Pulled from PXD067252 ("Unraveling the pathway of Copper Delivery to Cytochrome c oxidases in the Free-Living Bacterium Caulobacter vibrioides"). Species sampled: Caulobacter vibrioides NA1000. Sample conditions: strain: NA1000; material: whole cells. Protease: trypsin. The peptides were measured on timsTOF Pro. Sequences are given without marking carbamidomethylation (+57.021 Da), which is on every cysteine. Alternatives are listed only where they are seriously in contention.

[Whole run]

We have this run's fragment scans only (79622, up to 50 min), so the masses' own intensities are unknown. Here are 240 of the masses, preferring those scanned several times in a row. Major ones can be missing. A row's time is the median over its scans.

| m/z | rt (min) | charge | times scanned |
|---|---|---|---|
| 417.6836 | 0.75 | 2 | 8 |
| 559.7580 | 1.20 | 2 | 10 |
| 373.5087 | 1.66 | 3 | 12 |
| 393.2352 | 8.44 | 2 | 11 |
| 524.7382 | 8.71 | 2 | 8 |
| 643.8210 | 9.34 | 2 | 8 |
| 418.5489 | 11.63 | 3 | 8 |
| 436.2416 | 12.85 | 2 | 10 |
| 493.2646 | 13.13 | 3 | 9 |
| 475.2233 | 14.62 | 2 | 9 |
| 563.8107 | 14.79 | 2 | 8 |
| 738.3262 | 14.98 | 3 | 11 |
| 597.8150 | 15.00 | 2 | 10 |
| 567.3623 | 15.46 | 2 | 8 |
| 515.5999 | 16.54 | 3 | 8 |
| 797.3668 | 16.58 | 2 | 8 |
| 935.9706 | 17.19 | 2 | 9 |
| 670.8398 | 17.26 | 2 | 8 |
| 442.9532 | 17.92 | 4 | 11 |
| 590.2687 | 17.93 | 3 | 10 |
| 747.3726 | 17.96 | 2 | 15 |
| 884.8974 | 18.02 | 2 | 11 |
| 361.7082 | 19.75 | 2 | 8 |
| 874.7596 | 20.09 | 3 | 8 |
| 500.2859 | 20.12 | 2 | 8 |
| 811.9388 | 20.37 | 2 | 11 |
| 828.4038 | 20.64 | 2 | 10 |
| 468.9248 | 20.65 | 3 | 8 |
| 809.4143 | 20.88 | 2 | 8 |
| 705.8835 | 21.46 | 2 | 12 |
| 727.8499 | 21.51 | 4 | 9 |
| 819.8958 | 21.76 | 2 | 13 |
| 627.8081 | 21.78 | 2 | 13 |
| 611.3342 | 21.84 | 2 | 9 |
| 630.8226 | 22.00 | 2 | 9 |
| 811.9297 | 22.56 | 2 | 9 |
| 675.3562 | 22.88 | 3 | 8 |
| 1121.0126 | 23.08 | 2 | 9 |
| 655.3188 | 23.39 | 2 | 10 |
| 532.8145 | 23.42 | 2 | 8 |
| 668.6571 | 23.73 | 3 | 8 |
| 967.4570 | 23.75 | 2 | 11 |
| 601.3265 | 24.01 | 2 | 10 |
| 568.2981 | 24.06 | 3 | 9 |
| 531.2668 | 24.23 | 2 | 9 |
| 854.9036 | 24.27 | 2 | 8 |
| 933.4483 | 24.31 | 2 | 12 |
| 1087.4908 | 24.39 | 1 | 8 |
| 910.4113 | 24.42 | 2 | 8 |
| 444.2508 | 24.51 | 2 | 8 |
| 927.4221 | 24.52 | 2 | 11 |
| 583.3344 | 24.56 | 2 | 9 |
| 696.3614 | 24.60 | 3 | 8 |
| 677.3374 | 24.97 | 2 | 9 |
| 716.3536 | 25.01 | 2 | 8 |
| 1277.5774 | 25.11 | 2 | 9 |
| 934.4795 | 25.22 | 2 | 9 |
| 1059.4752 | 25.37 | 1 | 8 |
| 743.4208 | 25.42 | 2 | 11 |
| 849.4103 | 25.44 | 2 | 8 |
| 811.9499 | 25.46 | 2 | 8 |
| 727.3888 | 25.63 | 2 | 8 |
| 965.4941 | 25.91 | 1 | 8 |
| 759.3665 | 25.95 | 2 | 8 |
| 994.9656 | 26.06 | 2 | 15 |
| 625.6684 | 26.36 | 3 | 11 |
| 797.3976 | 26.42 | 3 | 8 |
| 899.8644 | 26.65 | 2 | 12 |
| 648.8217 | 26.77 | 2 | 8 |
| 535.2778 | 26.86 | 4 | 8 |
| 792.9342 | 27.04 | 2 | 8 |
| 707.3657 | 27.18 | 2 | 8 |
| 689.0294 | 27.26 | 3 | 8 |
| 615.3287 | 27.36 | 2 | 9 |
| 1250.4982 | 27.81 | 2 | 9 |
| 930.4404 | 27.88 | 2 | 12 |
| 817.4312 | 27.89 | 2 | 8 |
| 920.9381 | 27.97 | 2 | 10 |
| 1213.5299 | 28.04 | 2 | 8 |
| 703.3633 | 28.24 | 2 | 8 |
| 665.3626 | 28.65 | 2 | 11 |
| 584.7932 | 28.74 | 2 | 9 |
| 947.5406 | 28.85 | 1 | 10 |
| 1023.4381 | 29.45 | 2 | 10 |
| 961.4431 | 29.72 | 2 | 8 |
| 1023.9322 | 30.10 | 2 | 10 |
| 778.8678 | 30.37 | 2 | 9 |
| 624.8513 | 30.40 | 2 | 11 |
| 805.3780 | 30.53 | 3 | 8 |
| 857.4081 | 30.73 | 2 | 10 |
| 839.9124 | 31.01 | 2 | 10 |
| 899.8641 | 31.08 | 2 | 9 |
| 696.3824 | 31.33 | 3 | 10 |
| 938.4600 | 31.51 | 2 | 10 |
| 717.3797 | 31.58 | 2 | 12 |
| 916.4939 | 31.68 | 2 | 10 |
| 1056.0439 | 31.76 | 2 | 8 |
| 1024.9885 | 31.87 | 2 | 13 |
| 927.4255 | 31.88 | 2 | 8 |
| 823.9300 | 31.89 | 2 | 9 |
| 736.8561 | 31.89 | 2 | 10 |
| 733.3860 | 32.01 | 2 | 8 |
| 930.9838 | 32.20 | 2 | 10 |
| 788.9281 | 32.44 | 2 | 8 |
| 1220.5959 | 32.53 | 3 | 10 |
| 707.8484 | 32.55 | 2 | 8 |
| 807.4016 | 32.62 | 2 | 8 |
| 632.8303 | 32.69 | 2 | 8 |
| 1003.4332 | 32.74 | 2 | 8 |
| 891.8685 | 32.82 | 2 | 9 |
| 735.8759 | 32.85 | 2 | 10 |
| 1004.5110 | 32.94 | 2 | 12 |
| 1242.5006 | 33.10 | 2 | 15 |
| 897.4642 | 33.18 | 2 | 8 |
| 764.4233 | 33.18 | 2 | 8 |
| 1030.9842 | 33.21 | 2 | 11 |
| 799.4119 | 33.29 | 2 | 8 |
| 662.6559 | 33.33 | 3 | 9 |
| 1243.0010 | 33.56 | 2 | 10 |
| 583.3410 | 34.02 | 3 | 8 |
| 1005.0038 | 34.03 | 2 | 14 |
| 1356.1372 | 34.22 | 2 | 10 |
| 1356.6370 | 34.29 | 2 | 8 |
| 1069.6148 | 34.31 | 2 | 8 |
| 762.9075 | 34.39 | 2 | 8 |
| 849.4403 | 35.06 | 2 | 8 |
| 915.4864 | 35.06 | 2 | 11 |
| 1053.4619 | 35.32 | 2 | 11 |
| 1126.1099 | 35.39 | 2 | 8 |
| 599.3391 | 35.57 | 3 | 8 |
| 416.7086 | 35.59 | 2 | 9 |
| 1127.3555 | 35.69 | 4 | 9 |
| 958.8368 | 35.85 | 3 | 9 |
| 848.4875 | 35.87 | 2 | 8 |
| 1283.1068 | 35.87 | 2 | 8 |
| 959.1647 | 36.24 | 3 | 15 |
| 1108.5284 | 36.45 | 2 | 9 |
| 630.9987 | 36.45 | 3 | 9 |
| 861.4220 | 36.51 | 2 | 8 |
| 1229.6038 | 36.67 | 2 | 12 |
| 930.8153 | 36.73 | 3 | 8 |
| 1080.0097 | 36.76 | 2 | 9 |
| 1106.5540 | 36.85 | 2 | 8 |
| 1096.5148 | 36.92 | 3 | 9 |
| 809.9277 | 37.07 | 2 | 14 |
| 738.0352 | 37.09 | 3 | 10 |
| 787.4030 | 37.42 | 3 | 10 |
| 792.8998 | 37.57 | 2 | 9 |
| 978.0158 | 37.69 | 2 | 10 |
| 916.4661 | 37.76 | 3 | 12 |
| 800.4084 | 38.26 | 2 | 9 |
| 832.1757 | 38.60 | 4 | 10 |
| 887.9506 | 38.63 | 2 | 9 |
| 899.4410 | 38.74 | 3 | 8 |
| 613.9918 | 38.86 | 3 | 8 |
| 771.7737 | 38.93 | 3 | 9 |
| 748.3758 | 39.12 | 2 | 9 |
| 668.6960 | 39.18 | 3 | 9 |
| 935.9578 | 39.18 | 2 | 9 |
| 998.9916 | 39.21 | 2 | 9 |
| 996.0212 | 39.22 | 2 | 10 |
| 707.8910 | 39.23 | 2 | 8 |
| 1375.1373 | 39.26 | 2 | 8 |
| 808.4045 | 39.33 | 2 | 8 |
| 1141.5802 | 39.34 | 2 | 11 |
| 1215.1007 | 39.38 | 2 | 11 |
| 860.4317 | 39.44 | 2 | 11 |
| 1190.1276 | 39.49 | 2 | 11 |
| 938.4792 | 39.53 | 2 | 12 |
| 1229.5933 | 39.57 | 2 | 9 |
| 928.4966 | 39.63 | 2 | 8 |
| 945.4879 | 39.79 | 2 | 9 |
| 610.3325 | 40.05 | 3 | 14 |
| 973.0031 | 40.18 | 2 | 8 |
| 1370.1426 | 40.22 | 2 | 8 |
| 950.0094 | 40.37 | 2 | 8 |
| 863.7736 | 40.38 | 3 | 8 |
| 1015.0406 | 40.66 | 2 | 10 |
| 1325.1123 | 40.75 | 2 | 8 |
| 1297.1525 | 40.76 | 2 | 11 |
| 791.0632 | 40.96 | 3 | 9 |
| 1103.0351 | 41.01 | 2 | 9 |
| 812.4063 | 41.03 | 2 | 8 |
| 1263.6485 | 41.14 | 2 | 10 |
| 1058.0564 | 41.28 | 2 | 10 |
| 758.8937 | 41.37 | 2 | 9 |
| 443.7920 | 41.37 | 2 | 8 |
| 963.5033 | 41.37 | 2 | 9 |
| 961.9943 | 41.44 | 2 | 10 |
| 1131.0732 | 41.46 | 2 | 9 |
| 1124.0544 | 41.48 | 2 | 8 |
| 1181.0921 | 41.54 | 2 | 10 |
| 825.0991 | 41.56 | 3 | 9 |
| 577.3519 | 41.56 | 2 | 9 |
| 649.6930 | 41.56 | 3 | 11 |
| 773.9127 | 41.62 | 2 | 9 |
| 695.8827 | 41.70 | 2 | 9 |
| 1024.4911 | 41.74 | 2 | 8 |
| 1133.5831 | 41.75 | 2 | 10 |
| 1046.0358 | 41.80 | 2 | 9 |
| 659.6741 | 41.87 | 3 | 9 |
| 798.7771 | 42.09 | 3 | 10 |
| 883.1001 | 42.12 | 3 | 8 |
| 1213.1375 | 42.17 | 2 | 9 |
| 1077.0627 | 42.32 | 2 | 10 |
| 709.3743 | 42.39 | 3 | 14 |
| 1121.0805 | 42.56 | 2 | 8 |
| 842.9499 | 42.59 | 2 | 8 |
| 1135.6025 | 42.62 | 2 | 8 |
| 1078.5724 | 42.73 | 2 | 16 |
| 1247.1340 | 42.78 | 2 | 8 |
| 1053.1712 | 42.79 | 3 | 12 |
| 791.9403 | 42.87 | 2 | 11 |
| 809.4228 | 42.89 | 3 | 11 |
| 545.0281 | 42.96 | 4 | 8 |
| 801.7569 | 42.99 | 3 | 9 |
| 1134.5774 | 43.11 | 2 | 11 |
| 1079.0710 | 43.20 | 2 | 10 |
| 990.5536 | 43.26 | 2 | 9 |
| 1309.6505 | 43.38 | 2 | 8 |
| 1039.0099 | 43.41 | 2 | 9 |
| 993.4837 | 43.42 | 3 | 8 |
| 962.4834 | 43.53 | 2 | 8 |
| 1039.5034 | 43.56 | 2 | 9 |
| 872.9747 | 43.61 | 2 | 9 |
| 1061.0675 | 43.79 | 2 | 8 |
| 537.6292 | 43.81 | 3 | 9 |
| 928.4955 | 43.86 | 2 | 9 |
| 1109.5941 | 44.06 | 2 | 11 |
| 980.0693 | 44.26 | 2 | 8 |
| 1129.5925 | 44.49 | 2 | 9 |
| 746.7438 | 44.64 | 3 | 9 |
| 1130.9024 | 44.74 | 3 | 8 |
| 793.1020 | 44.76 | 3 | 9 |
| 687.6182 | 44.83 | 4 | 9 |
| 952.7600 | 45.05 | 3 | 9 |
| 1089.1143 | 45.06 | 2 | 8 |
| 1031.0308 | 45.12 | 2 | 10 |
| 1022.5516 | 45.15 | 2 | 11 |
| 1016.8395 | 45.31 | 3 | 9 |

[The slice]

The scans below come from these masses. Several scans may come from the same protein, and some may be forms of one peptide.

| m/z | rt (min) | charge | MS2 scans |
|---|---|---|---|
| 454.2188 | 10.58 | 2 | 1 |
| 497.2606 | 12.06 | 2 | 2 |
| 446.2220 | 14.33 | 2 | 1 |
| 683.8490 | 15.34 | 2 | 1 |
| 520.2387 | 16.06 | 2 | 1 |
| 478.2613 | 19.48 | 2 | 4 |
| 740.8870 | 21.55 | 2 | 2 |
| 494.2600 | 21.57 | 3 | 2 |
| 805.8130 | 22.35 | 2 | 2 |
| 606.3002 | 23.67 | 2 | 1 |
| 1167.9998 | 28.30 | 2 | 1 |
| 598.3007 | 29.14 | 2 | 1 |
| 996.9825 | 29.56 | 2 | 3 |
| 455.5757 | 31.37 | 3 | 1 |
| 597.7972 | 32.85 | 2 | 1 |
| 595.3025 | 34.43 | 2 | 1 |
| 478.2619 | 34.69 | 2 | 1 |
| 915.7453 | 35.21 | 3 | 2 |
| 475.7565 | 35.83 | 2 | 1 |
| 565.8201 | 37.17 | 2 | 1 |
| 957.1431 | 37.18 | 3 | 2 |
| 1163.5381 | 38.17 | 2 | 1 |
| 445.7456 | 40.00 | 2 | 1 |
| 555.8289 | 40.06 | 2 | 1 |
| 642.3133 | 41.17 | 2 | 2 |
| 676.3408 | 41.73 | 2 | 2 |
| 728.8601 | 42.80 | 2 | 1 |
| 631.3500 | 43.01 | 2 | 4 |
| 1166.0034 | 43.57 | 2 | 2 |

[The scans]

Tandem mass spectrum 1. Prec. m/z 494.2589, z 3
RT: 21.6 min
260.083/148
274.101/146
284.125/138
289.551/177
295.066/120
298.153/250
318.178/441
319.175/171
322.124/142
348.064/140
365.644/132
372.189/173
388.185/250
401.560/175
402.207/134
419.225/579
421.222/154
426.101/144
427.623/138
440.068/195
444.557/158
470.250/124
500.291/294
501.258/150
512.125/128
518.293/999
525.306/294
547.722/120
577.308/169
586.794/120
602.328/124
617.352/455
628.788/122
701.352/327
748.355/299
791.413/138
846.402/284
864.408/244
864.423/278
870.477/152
Candidates, best first:
1) AELKGDSYVVTGNK, 90%
Assigned peaks:
mz,ion
318.178,y3
419.225,y4
518.293,y5
701.352,b7
864.408,b8
500.291,y5-H2O
846.402,b8-H2O
372.189,int(VTGN)
388.185,int(KGDS)

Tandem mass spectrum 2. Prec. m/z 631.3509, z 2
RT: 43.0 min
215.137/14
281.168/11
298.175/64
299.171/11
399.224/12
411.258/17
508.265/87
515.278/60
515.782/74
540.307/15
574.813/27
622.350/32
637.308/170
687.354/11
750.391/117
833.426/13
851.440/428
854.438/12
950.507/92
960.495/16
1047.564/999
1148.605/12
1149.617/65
Candidates, best first:
1) ITPVTIEFWR, 99%
Assigned peaks:
mz,ion
508.265,y3
637.308,y4
750.391,y5
851.440,y6
950.507,y7
1047.564,y8
1148.605,y9
574.813,y9^2+
215.137,b2
411.258,b4
833.426,y6-H2O
515.278,y8-H2O^2+
298.175,int(TPV)
399.224,int(TPVT)
515.782,y8-H2O^2+ isotope

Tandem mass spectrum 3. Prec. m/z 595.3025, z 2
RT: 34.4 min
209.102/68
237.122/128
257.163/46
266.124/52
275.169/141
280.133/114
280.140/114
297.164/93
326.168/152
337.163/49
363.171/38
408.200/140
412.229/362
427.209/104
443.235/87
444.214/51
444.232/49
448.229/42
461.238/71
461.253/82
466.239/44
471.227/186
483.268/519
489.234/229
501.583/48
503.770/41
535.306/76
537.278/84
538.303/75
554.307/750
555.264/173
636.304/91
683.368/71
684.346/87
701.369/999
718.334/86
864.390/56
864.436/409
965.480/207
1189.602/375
Candidates, best first:
1) [Gln->pyro-Glu]-QLTYFAAHQK, 99%
Assigned peaks:
mz,ion
275.169,y2
412.229,y3
483.268,y4
554.307,y5
701.369,y6
864.436,y7
965.480,y8
326.168,b3
489.234,b4
636.304,b5
466.239,y4-NH3
537.278,y5-NH3
684.346,y6-NH3
471.227,b4-H2O
461.238,a4
1189.602,precursor
209.102,int(AH)
266.124,int(HQ)
280.140,int(AAH)
337.163,int(AHQ)
408.200,int(AAHQ)
427.209,int(FAAH)

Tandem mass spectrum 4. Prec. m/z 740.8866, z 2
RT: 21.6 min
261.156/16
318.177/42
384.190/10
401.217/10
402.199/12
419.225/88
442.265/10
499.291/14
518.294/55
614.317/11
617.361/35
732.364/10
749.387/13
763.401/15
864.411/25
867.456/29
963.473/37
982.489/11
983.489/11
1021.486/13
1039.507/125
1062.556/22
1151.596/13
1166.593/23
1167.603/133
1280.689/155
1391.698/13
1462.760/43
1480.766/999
Same neutral mass as scan 1, at another charge and at about the same time. The peaks in common include that scan's b8, y3, y4 and y5.
Candidates, best first:
1) AELKGDSYVVTGNK, 99%
Assigned peaks:
mz,ion
261.156,y2
318.177,y3
419.225,y4
518.294,y5
617.361,y6
867.456,y8
982.489,y9
1039.507,y10
1167.603,y11
1280.689,y12
442.265,b4
499.291,b5
614.317,b6
864.411,b8
963.473,b9
1062.556,b10
401.217,y4-H2O
402.199,y4-NH3
763.401,y7-NH3
1021.486,y10-H2O
732.364,precursor-NH3^2+
1480.766,precursor
983.489,y9 isotope

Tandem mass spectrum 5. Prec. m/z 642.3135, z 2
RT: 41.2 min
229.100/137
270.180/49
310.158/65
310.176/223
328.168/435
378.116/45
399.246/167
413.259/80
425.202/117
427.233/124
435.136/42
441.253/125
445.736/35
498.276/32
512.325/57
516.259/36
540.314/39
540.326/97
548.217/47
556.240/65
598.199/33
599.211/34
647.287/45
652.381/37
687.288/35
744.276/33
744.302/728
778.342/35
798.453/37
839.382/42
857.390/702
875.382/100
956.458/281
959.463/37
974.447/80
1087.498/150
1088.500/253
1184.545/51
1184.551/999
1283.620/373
Candidates, best first:
1) VPMVLGMMDYK, 99%
Assigned peaks:
mz,ion
310.176,y2
425.202,y3
556.240,y4
687.288,y5
744.302,y6
857.390,y7
956.458,y8
1087.498,y9
1184.551,y10
328.168,b3
427.233,b4
540.326,b5
974.447,b9
839.382,y7-H2O
310.158,b3-H2O
512.325,a5
1283.620,precursor
229.100,int(PM)
270.180,int(VLG)
378.116,int(MMD)
435.136,int(GMMD)
441.253,int(PMVL)
498.276,int(PMVLG)

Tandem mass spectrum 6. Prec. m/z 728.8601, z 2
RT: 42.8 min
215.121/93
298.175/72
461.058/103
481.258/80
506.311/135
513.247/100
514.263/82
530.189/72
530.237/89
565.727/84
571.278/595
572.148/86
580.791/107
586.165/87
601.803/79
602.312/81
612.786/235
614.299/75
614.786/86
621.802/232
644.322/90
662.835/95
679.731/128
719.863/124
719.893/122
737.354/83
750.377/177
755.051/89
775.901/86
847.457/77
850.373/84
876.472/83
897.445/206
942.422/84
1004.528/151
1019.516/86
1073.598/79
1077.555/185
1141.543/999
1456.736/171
Candidates, best first:
1) LTTPM[Oxidation]FEDLFAR, 90%
Assigned peaks:
mz,ion
506.311,y4
750.377,y6
897.445,y7
1141.543,y9
571.278,y9^2+
621.802,y10^2+
612.786,y10-H2O^2+
298.175,b3-H2O
719.863,precursor-H2O^2+

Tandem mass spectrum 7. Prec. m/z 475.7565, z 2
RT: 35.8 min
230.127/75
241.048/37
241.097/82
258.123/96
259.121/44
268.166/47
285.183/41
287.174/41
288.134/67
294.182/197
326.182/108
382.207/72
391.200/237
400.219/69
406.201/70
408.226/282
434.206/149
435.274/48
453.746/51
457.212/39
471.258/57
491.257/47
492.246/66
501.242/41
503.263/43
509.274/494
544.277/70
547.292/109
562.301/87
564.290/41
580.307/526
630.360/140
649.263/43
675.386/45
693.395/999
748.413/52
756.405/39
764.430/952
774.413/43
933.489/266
Candidates, best first:
1) WALATNFK, 99%
Assigned peaks:
mz,ion
294.182,y2
408.226,y3
509.274,y4
580.307,y5
693.395,y6
764.430,y7
258.123,b2
391.200,y3-NH3
491.257,y4-H2O
492.246,y4-NH3
562.301,y5-H2O
675.386,y6-H2O
230.127,a2
400.219,int(LATN)
434.206,int(ATNF)

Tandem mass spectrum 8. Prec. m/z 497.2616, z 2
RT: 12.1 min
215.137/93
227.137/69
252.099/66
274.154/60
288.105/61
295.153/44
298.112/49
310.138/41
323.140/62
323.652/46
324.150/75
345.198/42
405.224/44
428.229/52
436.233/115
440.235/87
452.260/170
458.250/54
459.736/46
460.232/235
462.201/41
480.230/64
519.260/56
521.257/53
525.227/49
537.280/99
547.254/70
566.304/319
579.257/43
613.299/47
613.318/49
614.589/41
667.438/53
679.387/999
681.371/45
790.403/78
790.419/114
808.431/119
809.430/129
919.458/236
Candidates, best first:
1) GQELNAHPK, 99%
Assigned peaks:
mz,ion
452.260,y4
566.304,y5
679.387,y6
808.431,y7
613.299,b6
227.137,y2-NH3
790.419,y7-H2O
919.458,y8-NH3
460.232,y8-NH3^2+
525.227,b5-NH3
436.233,int(LNAH)

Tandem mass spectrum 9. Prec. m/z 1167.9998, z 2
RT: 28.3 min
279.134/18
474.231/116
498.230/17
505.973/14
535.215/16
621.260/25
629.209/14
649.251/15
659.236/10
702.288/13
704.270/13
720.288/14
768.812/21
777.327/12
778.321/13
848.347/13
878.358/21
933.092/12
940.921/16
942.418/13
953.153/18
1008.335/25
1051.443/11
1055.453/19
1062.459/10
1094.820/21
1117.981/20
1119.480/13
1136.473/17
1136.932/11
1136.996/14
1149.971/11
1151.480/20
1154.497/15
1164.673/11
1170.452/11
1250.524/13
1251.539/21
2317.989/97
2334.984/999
Candidates, best first:
1) EPNDPNAM[Oxidation]TVSTVDADGMPDSR, 60%
Assigned peaks:
mz,ion
474.231,y4
777.327,y7
848.347,y8
1062.459,y10
1250.524,y12
535.215,b5-H2O
649.251,b6-H2O
720.288,b7-H2O
1154.497,b11-H2O
2334.984,precursor

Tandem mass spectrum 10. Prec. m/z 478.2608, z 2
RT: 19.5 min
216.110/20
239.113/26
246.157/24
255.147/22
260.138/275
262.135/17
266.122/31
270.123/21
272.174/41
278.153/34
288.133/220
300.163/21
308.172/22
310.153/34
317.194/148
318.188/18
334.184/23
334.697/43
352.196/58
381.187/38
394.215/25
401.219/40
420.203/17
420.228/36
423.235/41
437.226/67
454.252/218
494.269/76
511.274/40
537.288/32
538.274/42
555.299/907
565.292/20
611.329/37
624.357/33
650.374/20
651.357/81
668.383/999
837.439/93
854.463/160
Candidates, best first:
1) TWITHAAR, 99%
Assigned peaks:
mz,ion
246.157,y2
317.194,y3
454.252,y4
555.299,y5
278.153,y5^2+
668.383,y6
334.697,y6^2+
854.463,y7
288.133,b2
401.219,b3
300.163,y3-NH3
437.226,y4-NH3
537.288,y5-H2O
538.274,y5-NH3
650.374,y6-H2O
651.357,y6-NH3
837.439,y7-NH3
270.123,b2-H2O
260.138,a2
239.113,int(TH)
310.153,int(THA)
352.196,int(ITH)
381.187,int(THAA)
423.235,int(ITHA)

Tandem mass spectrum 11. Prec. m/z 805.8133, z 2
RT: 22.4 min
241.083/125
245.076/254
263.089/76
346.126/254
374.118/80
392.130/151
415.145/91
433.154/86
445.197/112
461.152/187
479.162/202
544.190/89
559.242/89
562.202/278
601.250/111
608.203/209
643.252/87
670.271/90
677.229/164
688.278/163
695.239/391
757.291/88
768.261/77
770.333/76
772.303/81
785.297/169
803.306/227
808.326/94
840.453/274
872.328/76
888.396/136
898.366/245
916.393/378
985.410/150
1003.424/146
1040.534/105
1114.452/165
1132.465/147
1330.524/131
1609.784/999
Candidates, best first:
1) LESDNEDLSESEED, 99%
Assigned peaks:
mz,ion
263.089,y2
392.130,y3
479.162,y4
608.203,y5
695.239,y6
808.326,y7
445.197,b4
559.242,b5
688.278,b6
803.306,b7
916.393,b8
1003.424,b9
1132.465,b10
245.076,y2-H2O
374.118,y3-H2O
461.152,y4-H2O
677.229,y6-H2O
670.271,b6-H2O
785.297,b7-H2O
985.410,b9-H2O
1114.452,b10-H2O
1330.524,b12-H2O
888.396,a8
346.126,int(ESE)

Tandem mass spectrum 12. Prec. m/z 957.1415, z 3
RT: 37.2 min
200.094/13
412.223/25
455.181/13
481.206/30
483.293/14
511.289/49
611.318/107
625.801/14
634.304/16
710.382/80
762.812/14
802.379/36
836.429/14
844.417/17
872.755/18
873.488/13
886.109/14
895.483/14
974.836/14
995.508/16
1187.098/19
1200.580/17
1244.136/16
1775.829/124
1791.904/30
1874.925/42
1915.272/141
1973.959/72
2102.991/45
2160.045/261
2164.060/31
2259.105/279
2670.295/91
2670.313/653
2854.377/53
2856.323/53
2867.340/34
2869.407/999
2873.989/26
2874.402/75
Candidates, best first:
1) AQPSNIVGEVVPNPAEPPRDCPLCPR, 90%
Assigned peaks:
mz,ion
802.379,y6
634.304,y10^2+
1775.829,y15
1874.925,y16
1973.959,y17
2102.991,y18
2160.045,y19
2259.105,y20
2670.313,y24
611.318,b6
710.382,b7
995.508,b10
625.801,y10-NH3^2+
481.206,b5-NH3
2869.407,precursor
511.289,int(PSNIV)

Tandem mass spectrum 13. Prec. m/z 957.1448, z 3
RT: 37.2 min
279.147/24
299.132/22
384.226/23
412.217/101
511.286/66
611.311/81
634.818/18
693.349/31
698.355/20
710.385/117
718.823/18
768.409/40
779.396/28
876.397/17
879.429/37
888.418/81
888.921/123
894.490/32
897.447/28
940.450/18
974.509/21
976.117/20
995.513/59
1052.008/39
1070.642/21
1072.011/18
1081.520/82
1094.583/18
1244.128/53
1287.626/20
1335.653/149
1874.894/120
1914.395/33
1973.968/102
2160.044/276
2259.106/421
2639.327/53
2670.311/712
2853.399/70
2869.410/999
Same precursor as scan 12 and at about the same time. The peaks in common include scan 12's b6, b7, b10, y16, y17, y19, y20 and y24.
Candidates, best first:
1) AQPSNIVGEVVPNPAEPPRDCPLCPR, 90%
Assigned peaks:
mz,ion
888.418,y15^2+
1874.894,y16
1973.968,y17
1052.008,y18^2+
2160.044,y19
2259.106,y20
2670.311,y24
1335.653,y24^2+
611.311,b6
710.385,b7
995.513,b10
1094.583,b11
1072.011,y19-NH3^2+
279.147,b3-H2O
693.349,b7-NH3
879.429,b9-NH3
2869.410,precursor
299.132,int(PSN)
384.226,int(NIVG)
412.217,int(PSNI)
511.286,int(PSNIV)
888.921,y15^2+ isotope

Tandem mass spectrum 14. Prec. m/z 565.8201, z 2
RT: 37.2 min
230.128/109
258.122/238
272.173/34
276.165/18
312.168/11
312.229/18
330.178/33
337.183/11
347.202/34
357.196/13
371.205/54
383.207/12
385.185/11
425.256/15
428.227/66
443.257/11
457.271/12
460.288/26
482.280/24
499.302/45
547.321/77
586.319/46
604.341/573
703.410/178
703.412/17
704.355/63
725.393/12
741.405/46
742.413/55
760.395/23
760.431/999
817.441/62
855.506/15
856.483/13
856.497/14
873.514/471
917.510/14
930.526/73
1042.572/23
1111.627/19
Candidates, best first:
1) AWIGVGSLATR, 99%
Assigned peaks:
mz,ion
276.165,y2
347.202,y3
460.288,y4
547.321,y5
604.341,y6
703.410,y7
760.431,y8
873.514,y9
258.122,b2
371.205,b3
428.227,b4
330.178,y3-NH3
443.257,y4-NH3
742.413,y8-H2O
855.506,y9-H2O
856.483,y9-NH3
1042.572,y10-NH3
230.128,a2
Looks chimeric with: VVLIDDSIVR/2 at m/z 564.84, with b3 312.229, y6 704.355, y7 817.441, y8 930.526

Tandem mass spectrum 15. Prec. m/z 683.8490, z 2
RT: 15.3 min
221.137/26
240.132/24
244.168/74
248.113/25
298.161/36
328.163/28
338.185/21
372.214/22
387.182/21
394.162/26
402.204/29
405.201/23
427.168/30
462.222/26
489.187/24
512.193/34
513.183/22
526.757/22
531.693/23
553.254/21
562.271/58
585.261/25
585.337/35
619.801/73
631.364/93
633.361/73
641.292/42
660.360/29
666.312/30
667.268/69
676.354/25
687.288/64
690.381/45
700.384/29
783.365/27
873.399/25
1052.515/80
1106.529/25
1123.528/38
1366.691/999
Candidates, best first:
1) KWSHGADNVGAPK, 90%
Assigned peaks:
mz,ion
244.168,y2
585.337,y6
1052.515,y11
619.801,y12^2+
526.757,b10^2+
1123.528,b11
562.271,b11^2+
553.254,b11-H2O^2+
1366.691,precursor

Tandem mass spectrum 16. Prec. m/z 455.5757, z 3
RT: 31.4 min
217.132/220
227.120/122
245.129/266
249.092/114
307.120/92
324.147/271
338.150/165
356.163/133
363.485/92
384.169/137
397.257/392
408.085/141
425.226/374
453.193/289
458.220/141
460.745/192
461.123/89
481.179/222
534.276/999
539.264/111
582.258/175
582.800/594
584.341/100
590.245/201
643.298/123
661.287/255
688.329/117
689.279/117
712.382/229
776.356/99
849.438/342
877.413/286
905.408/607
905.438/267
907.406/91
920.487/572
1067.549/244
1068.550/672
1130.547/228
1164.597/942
Candidates, best first:
1) VTPFAHEWHLK, 99%
Assigned peaks:
mz,ion
397.257,y3
712.382,y5
849.438,y6
425.226,y6^2+
920.487,y7
460.745,y7^2+
1067.549,y8
534.276,y8^2+
1164.597,y9
582.800,y9^2+
245.129,int(PF)
324.147,int(WH)
338.150,int(AHE)
453.193,int(HEW)
590.245,int(HEWH)

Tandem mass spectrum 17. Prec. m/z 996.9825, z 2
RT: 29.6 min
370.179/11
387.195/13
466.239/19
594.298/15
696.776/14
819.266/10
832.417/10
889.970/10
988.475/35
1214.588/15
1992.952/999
Candidates, best first:
1) HSQIGAWASDQSQPLPDR, 60%
Assigned peaks:
mz,ion
387.195,y3
466.239,b4
594.298,b6
370.179,y3-NH3
988.475,precursor-NH3^2+
1992.952,precursor

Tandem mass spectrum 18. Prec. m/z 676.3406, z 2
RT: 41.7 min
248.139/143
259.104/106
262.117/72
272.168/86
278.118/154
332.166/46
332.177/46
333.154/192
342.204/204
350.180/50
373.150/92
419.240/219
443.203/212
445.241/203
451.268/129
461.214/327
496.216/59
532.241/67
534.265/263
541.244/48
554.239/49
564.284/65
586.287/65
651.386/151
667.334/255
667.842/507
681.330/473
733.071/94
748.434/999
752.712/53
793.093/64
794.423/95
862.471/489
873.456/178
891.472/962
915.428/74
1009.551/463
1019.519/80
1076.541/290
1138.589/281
Candidates, best first:
1) QFGQPIFDFPR, 99%
Assigned peaks:
mz,ion
272.168,y2
419.240,y3
534.265,y4
681.330,y5
794.423,y6
891.472,y7
1019.519,y8
1076.541,y9
333.154,b3
461.214,b4
332.166,y5-H2O^2+
873.456,y7-H2O
259.104,b2-NH3
443.203,b4-H2O
541.244,b5-NH3
915.428,b8-H2O
248.139,a2
667.334,precursor-H2O^2+
667.842,precursor-NH3^2+
Looks chimeric with: VLEFNPTVYIR/2 at m/z 675.87, with b3 342.204, y3 451.268, y6 748.434, y7 862.471, y9 1138.589

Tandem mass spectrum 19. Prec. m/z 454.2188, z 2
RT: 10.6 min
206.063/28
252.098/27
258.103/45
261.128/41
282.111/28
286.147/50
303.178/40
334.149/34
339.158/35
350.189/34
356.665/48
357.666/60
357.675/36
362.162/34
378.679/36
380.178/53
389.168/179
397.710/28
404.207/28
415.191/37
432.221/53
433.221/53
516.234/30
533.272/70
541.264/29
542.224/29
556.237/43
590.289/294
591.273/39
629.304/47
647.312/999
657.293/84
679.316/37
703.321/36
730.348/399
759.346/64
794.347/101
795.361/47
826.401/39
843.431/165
Candidates, best first:
1) LM[Oxidation]GGTEQR, 99%
Assigned peaks:
mz,ion
303.178,y2
432.221,y3
533.272,y4
590.289,y5
647.312,y6
794.347,y7
261.128,b2
415.191,y3-NH3
629.304,y6-H2O
730.348,y7-CH4SO
389.168,y7-NH3^2+
541.264,b6-CH4SO

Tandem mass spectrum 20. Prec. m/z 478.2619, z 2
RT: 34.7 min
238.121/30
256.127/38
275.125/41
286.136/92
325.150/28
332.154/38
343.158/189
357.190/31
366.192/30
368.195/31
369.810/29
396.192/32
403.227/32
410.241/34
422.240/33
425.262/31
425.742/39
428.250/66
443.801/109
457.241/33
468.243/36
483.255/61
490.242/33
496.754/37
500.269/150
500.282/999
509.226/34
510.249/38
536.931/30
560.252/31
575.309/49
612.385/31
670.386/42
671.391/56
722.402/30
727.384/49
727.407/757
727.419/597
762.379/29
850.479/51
Candidates, best first:
1) DLGGIPLDR, 99%
Assigned peaks:
mz,ion
403.227,y3
500.282,y4
670.386,y6
727.407,y7
286.136,b3
343.158,b4
483.255,y4-NH3
325.150,b4-H2O

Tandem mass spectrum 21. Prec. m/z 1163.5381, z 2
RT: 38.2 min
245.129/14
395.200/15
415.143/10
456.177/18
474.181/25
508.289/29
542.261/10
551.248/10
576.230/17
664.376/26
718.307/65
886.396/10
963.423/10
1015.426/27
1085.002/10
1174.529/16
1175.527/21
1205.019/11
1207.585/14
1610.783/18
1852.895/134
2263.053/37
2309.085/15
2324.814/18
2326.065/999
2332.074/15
Candidates, best first:
1) GTDEAPFPAEGM[Oxidation]SGGEIGVIGYR, 90%
Assigned peaks:
mz,ion
395.200,y3
508.289,y4
664.376,y6
1852.895,y18
474.181,b5
718.307,b7
886.396,b9
1015.426,b10
456.177,b5-H2O
2326.065,precursor
542.261,int(PFPAE)

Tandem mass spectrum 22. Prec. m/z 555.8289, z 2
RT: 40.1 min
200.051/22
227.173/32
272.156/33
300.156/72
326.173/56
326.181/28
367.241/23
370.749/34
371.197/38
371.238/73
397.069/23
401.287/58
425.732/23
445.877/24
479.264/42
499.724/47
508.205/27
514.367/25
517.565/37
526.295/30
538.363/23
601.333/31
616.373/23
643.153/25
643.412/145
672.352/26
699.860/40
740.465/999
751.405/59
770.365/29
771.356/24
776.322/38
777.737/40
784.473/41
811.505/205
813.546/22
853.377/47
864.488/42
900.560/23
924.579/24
Candidates, best first:
1) ADLAPEILLR, 99%
Assigned peaks:
mz,ion
401.287,y3
514.367,y4
643.412,y5
740.465,y6
811.505,y7
924.579,y8
300.156,b3
371.197,b4
272.156,a3

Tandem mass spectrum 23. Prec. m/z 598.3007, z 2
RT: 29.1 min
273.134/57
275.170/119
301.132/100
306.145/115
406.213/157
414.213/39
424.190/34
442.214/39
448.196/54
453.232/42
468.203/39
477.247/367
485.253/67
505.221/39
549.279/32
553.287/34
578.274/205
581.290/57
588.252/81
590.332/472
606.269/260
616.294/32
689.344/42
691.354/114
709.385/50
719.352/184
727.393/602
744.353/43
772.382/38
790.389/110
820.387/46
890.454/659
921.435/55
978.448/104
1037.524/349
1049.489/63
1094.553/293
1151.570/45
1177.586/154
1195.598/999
Candidates, best first:
1) TGFYHIAMGAK, 99%
Assigned peaks:
mz,ion
275.170,y3
406.213,y4
477.247,y5
590.332,y6
727.393,y7
890.454,y8
1037.524,y9
1094.553,y10
306.145,b3
606.269,b5
719.352,b6
790.389,b7
921.435,b8
978.448,b9
1049.489,b10
588.252,b5-H2O
772.382,b7-H2O
578.274,a5
691.354,a6
1195.598,precursor
273.134,int(YH-CO)
301.132,int(YH)
414.213,int(YHI)
448.196,int(FYH)
485.253,int(YHIA)
505.221,int(GFYH)

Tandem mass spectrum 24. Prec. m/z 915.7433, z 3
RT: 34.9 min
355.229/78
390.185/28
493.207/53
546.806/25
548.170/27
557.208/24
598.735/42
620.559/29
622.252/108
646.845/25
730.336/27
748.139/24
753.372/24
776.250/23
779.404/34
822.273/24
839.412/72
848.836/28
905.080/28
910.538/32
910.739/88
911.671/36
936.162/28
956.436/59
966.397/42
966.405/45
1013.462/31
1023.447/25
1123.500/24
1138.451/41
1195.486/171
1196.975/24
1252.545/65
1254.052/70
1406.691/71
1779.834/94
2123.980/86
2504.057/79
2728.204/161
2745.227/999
Candidates, best first:
1) LQIM[Oxidation]AEHPLLEDGSGGDMNVEDCAK, 90%
Assigned peaks:
mz,ion
493.207,y4
622.252,y5
966.405,y8
1138.451,y10
1195.486,y11
848.836,y16^2+
2504.057,y23
1252.545,y23^2+
355.229,b3
839.412,b7
1406.691,b12
1779.834,b17
2123.980,b20
2745.227,precursor

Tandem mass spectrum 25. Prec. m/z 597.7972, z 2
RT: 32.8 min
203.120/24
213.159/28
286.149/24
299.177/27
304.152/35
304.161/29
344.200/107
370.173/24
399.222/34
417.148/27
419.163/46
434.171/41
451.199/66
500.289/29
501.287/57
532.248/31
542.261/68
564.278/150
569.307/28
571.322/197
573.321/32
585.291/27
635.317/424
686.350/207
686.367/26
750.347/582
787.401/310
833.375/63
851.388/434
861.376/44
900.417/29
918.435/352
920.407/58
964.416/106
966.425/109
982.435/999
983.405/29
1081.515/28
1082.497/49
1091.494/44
Candidates, best first:
1) LVMTDALM[Oxidation]ER, 99%
Assigned peaks:
mz,ion
304.161,y2
451.199,y3
564.278,y4
635.317,y5
750.347,y6
851.388,y7
982.435,y8
1081.515,y9
213.159,b2
344.200,b3
286.149,y2-H2O
434.171,y3-NH3
571.322,y5-CH4SO
686.350,y6-CH4SO
833.375,y7-H2O
918.435,y8-CH4SO
964.416,y8-H2O
532.248,y9-H2O^2+
542.261,b5-H2O

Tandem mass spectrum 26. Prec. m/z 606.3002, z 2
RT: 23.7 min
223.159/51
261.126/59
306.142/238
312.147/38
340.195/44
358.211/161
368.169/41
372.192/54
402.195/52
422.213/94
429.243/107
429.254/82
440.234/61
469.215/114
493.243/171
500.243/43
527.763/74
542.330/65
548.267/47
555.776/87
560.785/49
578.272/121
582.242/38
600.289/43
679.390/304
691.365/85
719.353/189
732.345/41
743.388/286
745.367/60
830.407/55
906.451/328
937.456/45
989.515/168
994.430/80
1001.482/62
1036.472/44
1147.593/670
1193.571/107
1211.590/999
Relative to scan 23, this peptide measures about 16.00 Da heavier. The peaks in common include scan 23's b3 and b6. Shifted by that mass: scan 23's b9 to 994.430, y4 to 422.213, y5 to 493.243, y7 to 743.388, y8 to 906.451.
Candidates, best first:
1) TGFYHIAM[Oxidation]GAK, 99%
Assigned peaks:
mz,ion
422.213,y4
493.243,y5
743.388,y7
372.192,y7^2+
906.451,y8
555.776,y10^2+
306.142,b3
469.215,b4
719.353,b6
994.430,b9
358.211,y4-CH4SO
429.243,y5-CH4SO
542.330,y6-CH4SO
679.390,y7-CH4SO
340.195,y7-CH4SO^2+
989.515,y9-CH4SO
1036.472,y9-NH3
1001.482,b10-CH4SO
1211.590,precursor

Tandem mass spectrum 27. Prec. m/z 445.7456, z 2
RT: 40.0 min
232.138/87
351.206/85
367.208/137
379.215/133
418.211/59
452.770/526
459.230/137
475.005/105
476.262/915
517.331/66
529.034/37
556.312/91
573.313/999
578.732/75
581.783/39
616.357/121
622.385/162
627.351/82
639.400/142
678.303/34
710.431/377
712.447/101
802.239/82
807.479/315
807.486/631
Candidates, best first:
1) GLFPPFGR, 95%
Assigned peaks:
mz,ion
232.138,y2
379.215,y3
476.262,y4
573.313,y5
459.230,y4-NH3

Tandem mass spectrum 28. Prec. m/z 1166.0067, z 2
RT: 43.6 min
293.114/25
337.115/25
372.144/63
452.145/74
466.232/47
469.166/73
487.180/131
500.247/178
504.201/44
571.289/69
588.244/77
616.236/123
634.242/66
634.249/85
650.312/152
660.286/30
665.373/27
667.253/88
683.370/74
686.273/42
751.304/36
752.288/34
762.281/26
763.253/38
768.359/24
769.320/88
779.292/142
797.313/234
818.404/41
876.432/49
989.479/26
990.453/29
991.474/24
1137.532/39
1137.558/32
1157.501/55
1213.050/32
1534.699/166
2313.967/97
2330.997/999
Candidates, best first:
1) ENQDFYPDWFNGPAPSFGDK, 90%
Assigned peaks:
mz,ion
466.232,y4
650.312,y6
818.404,y8
989.479,y10
1534.699,y14
487.180,b4
634.249,b5
797.313,b6
469.166,b4-H2O
616.236,b5-H2O
779.292,b6-H2O
769.320,a6
1157.501,precursor-NH3^2+
2330.997,precursor

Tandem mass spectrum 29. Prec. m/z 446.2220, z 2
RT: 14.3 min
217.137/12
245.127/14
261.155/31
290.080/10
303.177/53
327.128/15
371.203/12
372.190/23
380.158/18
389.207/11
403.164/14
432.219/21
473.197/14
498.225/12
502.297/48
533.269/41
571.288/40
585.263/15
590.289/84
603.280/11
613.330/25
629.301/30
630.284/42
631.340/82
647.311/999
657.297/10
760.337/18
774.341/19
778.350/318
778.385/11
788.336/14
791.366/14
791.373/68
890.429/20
Relative to scan 19, the neutral mass is about 15.99 Da lighter. Shared peaks include that scan's y2, y3, y4, y5 and y6. Shifted by that mass: scan 19's y7 to 778.350.
Candidates, best first:
1) LMGGTEQR, 99%
Assigned peaks:
mz,ion
303.177,y2
432.219,y3
533.269,y4
590.289,y5
647.311,y6
778.350,y7
629.301,y6-H2O
630.284,y6-NH3
760.337,y7-H2O
217.137,a2
Looks chimeric with: VCELQGGK/2 at m/z 445.73, with y3 261.155, y5 502.297, y6 631.340, y7 791.373

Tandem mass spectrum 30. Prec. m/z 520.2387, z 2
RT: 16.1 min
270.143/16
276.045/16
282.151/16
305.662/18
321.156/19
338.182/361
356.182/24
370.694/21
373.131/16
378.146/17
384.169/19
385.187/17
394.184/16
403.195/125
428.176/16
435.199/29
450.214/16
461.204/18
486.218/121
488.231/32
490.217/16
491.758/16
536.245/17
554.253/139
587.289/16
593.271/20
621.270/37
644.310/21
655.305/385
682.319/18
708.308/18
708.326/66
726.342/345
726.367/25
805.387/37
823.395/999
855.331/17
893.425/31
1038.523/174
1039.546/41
Candidates, best first:
1) TDPATTDYR, 99%
Assigned peaks:
mz,ion
338.182,y2
554.253,y4
655.305,y5
726.342,y6
823.395,y7
486.218,b5
321.156,y2-NH3
435.199,y3-H2O
536.245,y4-H2O
708.326,y6-H2O
805.387,y7-H2O
403.195,y7-H2O^2+
461.204,y8-NH3^2+
270.143,int(PAT)

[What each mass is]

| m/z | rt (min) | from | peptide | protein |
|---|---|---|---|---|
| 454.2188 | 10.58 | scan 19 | LM[Oxidation]GGTEQR | rimP |
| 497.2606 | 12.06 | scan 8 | GQELNAHPK | pdxH |
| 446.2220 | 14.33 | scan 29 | LMGGTEQR | rimP |
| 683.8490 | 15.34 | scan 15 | KWSHGADNVGAPK | Di-/tripeptide transporter (A0A0H3CBT4) |
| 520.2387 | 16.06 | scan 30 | TDPATTDYR | Acyl-CoA dehydrogenase (A0A0H3CAZ0) |
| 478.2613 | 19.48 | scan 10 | TWITHAAR | Acyl-CoA dehydrogenase (A0A0H3CAZ0) |
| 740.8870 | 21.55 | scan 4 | AELKGDSYVVTGNK | Acyl-CoA dehydrogenase (A0A0H3CAZ0) |
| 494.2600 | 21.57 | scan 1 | AELKGDSYVVTGNK | Acyl-CoA dehydrogenase (A0A0H3CAZ0) |
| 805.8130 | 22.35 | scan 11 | LESDNEDLSESEED | rimP |
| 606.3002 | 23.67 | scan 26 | TGFYHIAM[Oxidation]GAK | 1-acyl-sn-glycerol-3-phosphate acyltransferase (A0A0H3C8N9) |
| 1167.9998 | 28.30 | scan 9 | EPNDPNAM[Oxidation]TVSTVDADGMPDSR (uncertain) | pdxH, if the peptide is right |
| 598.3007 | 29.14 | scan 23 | TGFYHIAMGAK | 1-acyl-sn-glycerol-3-phosphate acyltransferase (A0A0H3C8N9) |
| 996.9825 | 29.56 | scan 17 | HSQIGAWASDQSQPLPDR (uncertain) | pdxH, if the peptide is right |
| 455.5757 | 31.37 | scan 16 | VTPFAHEWHLK | Acyl-CoA dehydrogenase (A0A0H3CAZ0) |
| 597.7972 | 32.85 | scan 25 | LVMTDALM[Oxidation]ER | rimP |
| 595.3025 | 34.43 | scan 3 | [Gln->pyro-Glu]-QLTYFAAHQK | Acyl-CoA dehydrogenase (A0A0H3CAZ0) |
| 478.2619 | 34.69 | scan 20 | DLGGIPLDR | 1-acyl-sn-glycerol-3-phosphate acyltransferase (A0A0H3C8N9) |
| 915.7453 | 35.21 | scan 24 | LQIM[Oxidation]AEHPLLEDGSGGDMNVEDCAK | rimP |
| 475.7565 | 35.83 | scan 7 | WALATNFK | 1-acyl-sn-glycerol-3-phosphate acyltransferase (A0A0H3C8N9) |
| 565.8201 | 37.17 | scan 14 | AWIGVGSLATR | Acyl-CoA dehydrogenase (A0A0H3CAZ0) |
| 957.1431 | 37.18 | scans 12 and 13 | AQPSNIVGEVVPNPAEPPRDCPLCPR | Type-5 uracil-DNA glycosylase (A0A0H3C7W0) |
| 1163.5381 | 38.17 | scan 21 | GTDEAPFPAEGM[Oxidation]SGGEIGVIGYR | Acyl-CoA dehydrogenase (A0A0H3CAZ0) |
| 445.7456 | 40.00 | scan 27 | GLFPPFGR | DUF1353 domain-containing protein (A0A0H3C5T5) |
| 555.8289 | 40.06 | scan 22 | ADLAPEILLR | ABC transporter ATP-binding cassette domain protein (A0A0H3CCZ3) |
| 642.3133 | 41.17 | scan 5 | VPMVLGMMDYK | 1-acyl-sn-glycerol-3-phosphate acyltransferase (A0A0H3C8N9) |
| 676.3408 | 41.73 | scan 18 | QFGQPIFDFPR | Acyl-CoA dehydrogenase (A0A0H3CAZ0) |
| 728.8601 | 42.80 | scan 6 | LTTPM[Oxidation]FEDLFAR | Type-5 uracil-DNA glycosylase (A0A0H3C7W0) |
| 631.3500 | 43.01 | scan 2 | ITPVTIEFWR | pdxH |
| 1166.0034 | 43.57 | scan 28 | ENQDFYPDWFNGPAPSFGDK | Type-5 uracil-DNA glycosylase (A0A0H3C7W0) |

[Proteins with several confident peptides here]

- Scans 1, 3, 4, 10, 14, 16, 18, 21 and 30: 8 peptides of Acyl-CoA dehydrogenase (CCNA_03184, A0A0H3CAZ0). These scans cover residues 196-206, 252-262, 313-334, 344-352, 364-386, 452-462 and 479-488 of its 564 residues.
- Scans 2 and 8: 2 peptides of Pyridoxine/pyridoxamine 5'-phosphate oxidase (pdxH, B8H292). These scans cover residues 94-102 and 187-196 of its 222 residues. Scans 9 and 17 may belong here too.
- Scans 5, 7, 20, 23 and 26: 4 peptides of 1-acyl-sn-glycerol-3-phosphate acyltransferase (CCNA_01977, A0A0H3C8N9). These scans cover residues 10-17, 79-87 and 125-146 of its 196 residues.
- Scans 6, 12, 13 and 28: 3 peptides of Type-5 uracil-DNA glycosylase (CCNA_01618, A0A0H3C7W0). These scans cover residues 2-27, 34-53 and 205-216 of its 225 residues.
- Scans 11, 19, 24, 25 and 29: 4 peptides of Ribosome maturation factor RimP (rimP, B8GX01). These scans cover residues 31-38, 40-64, 160-169 and 178-191 of its 191 residues.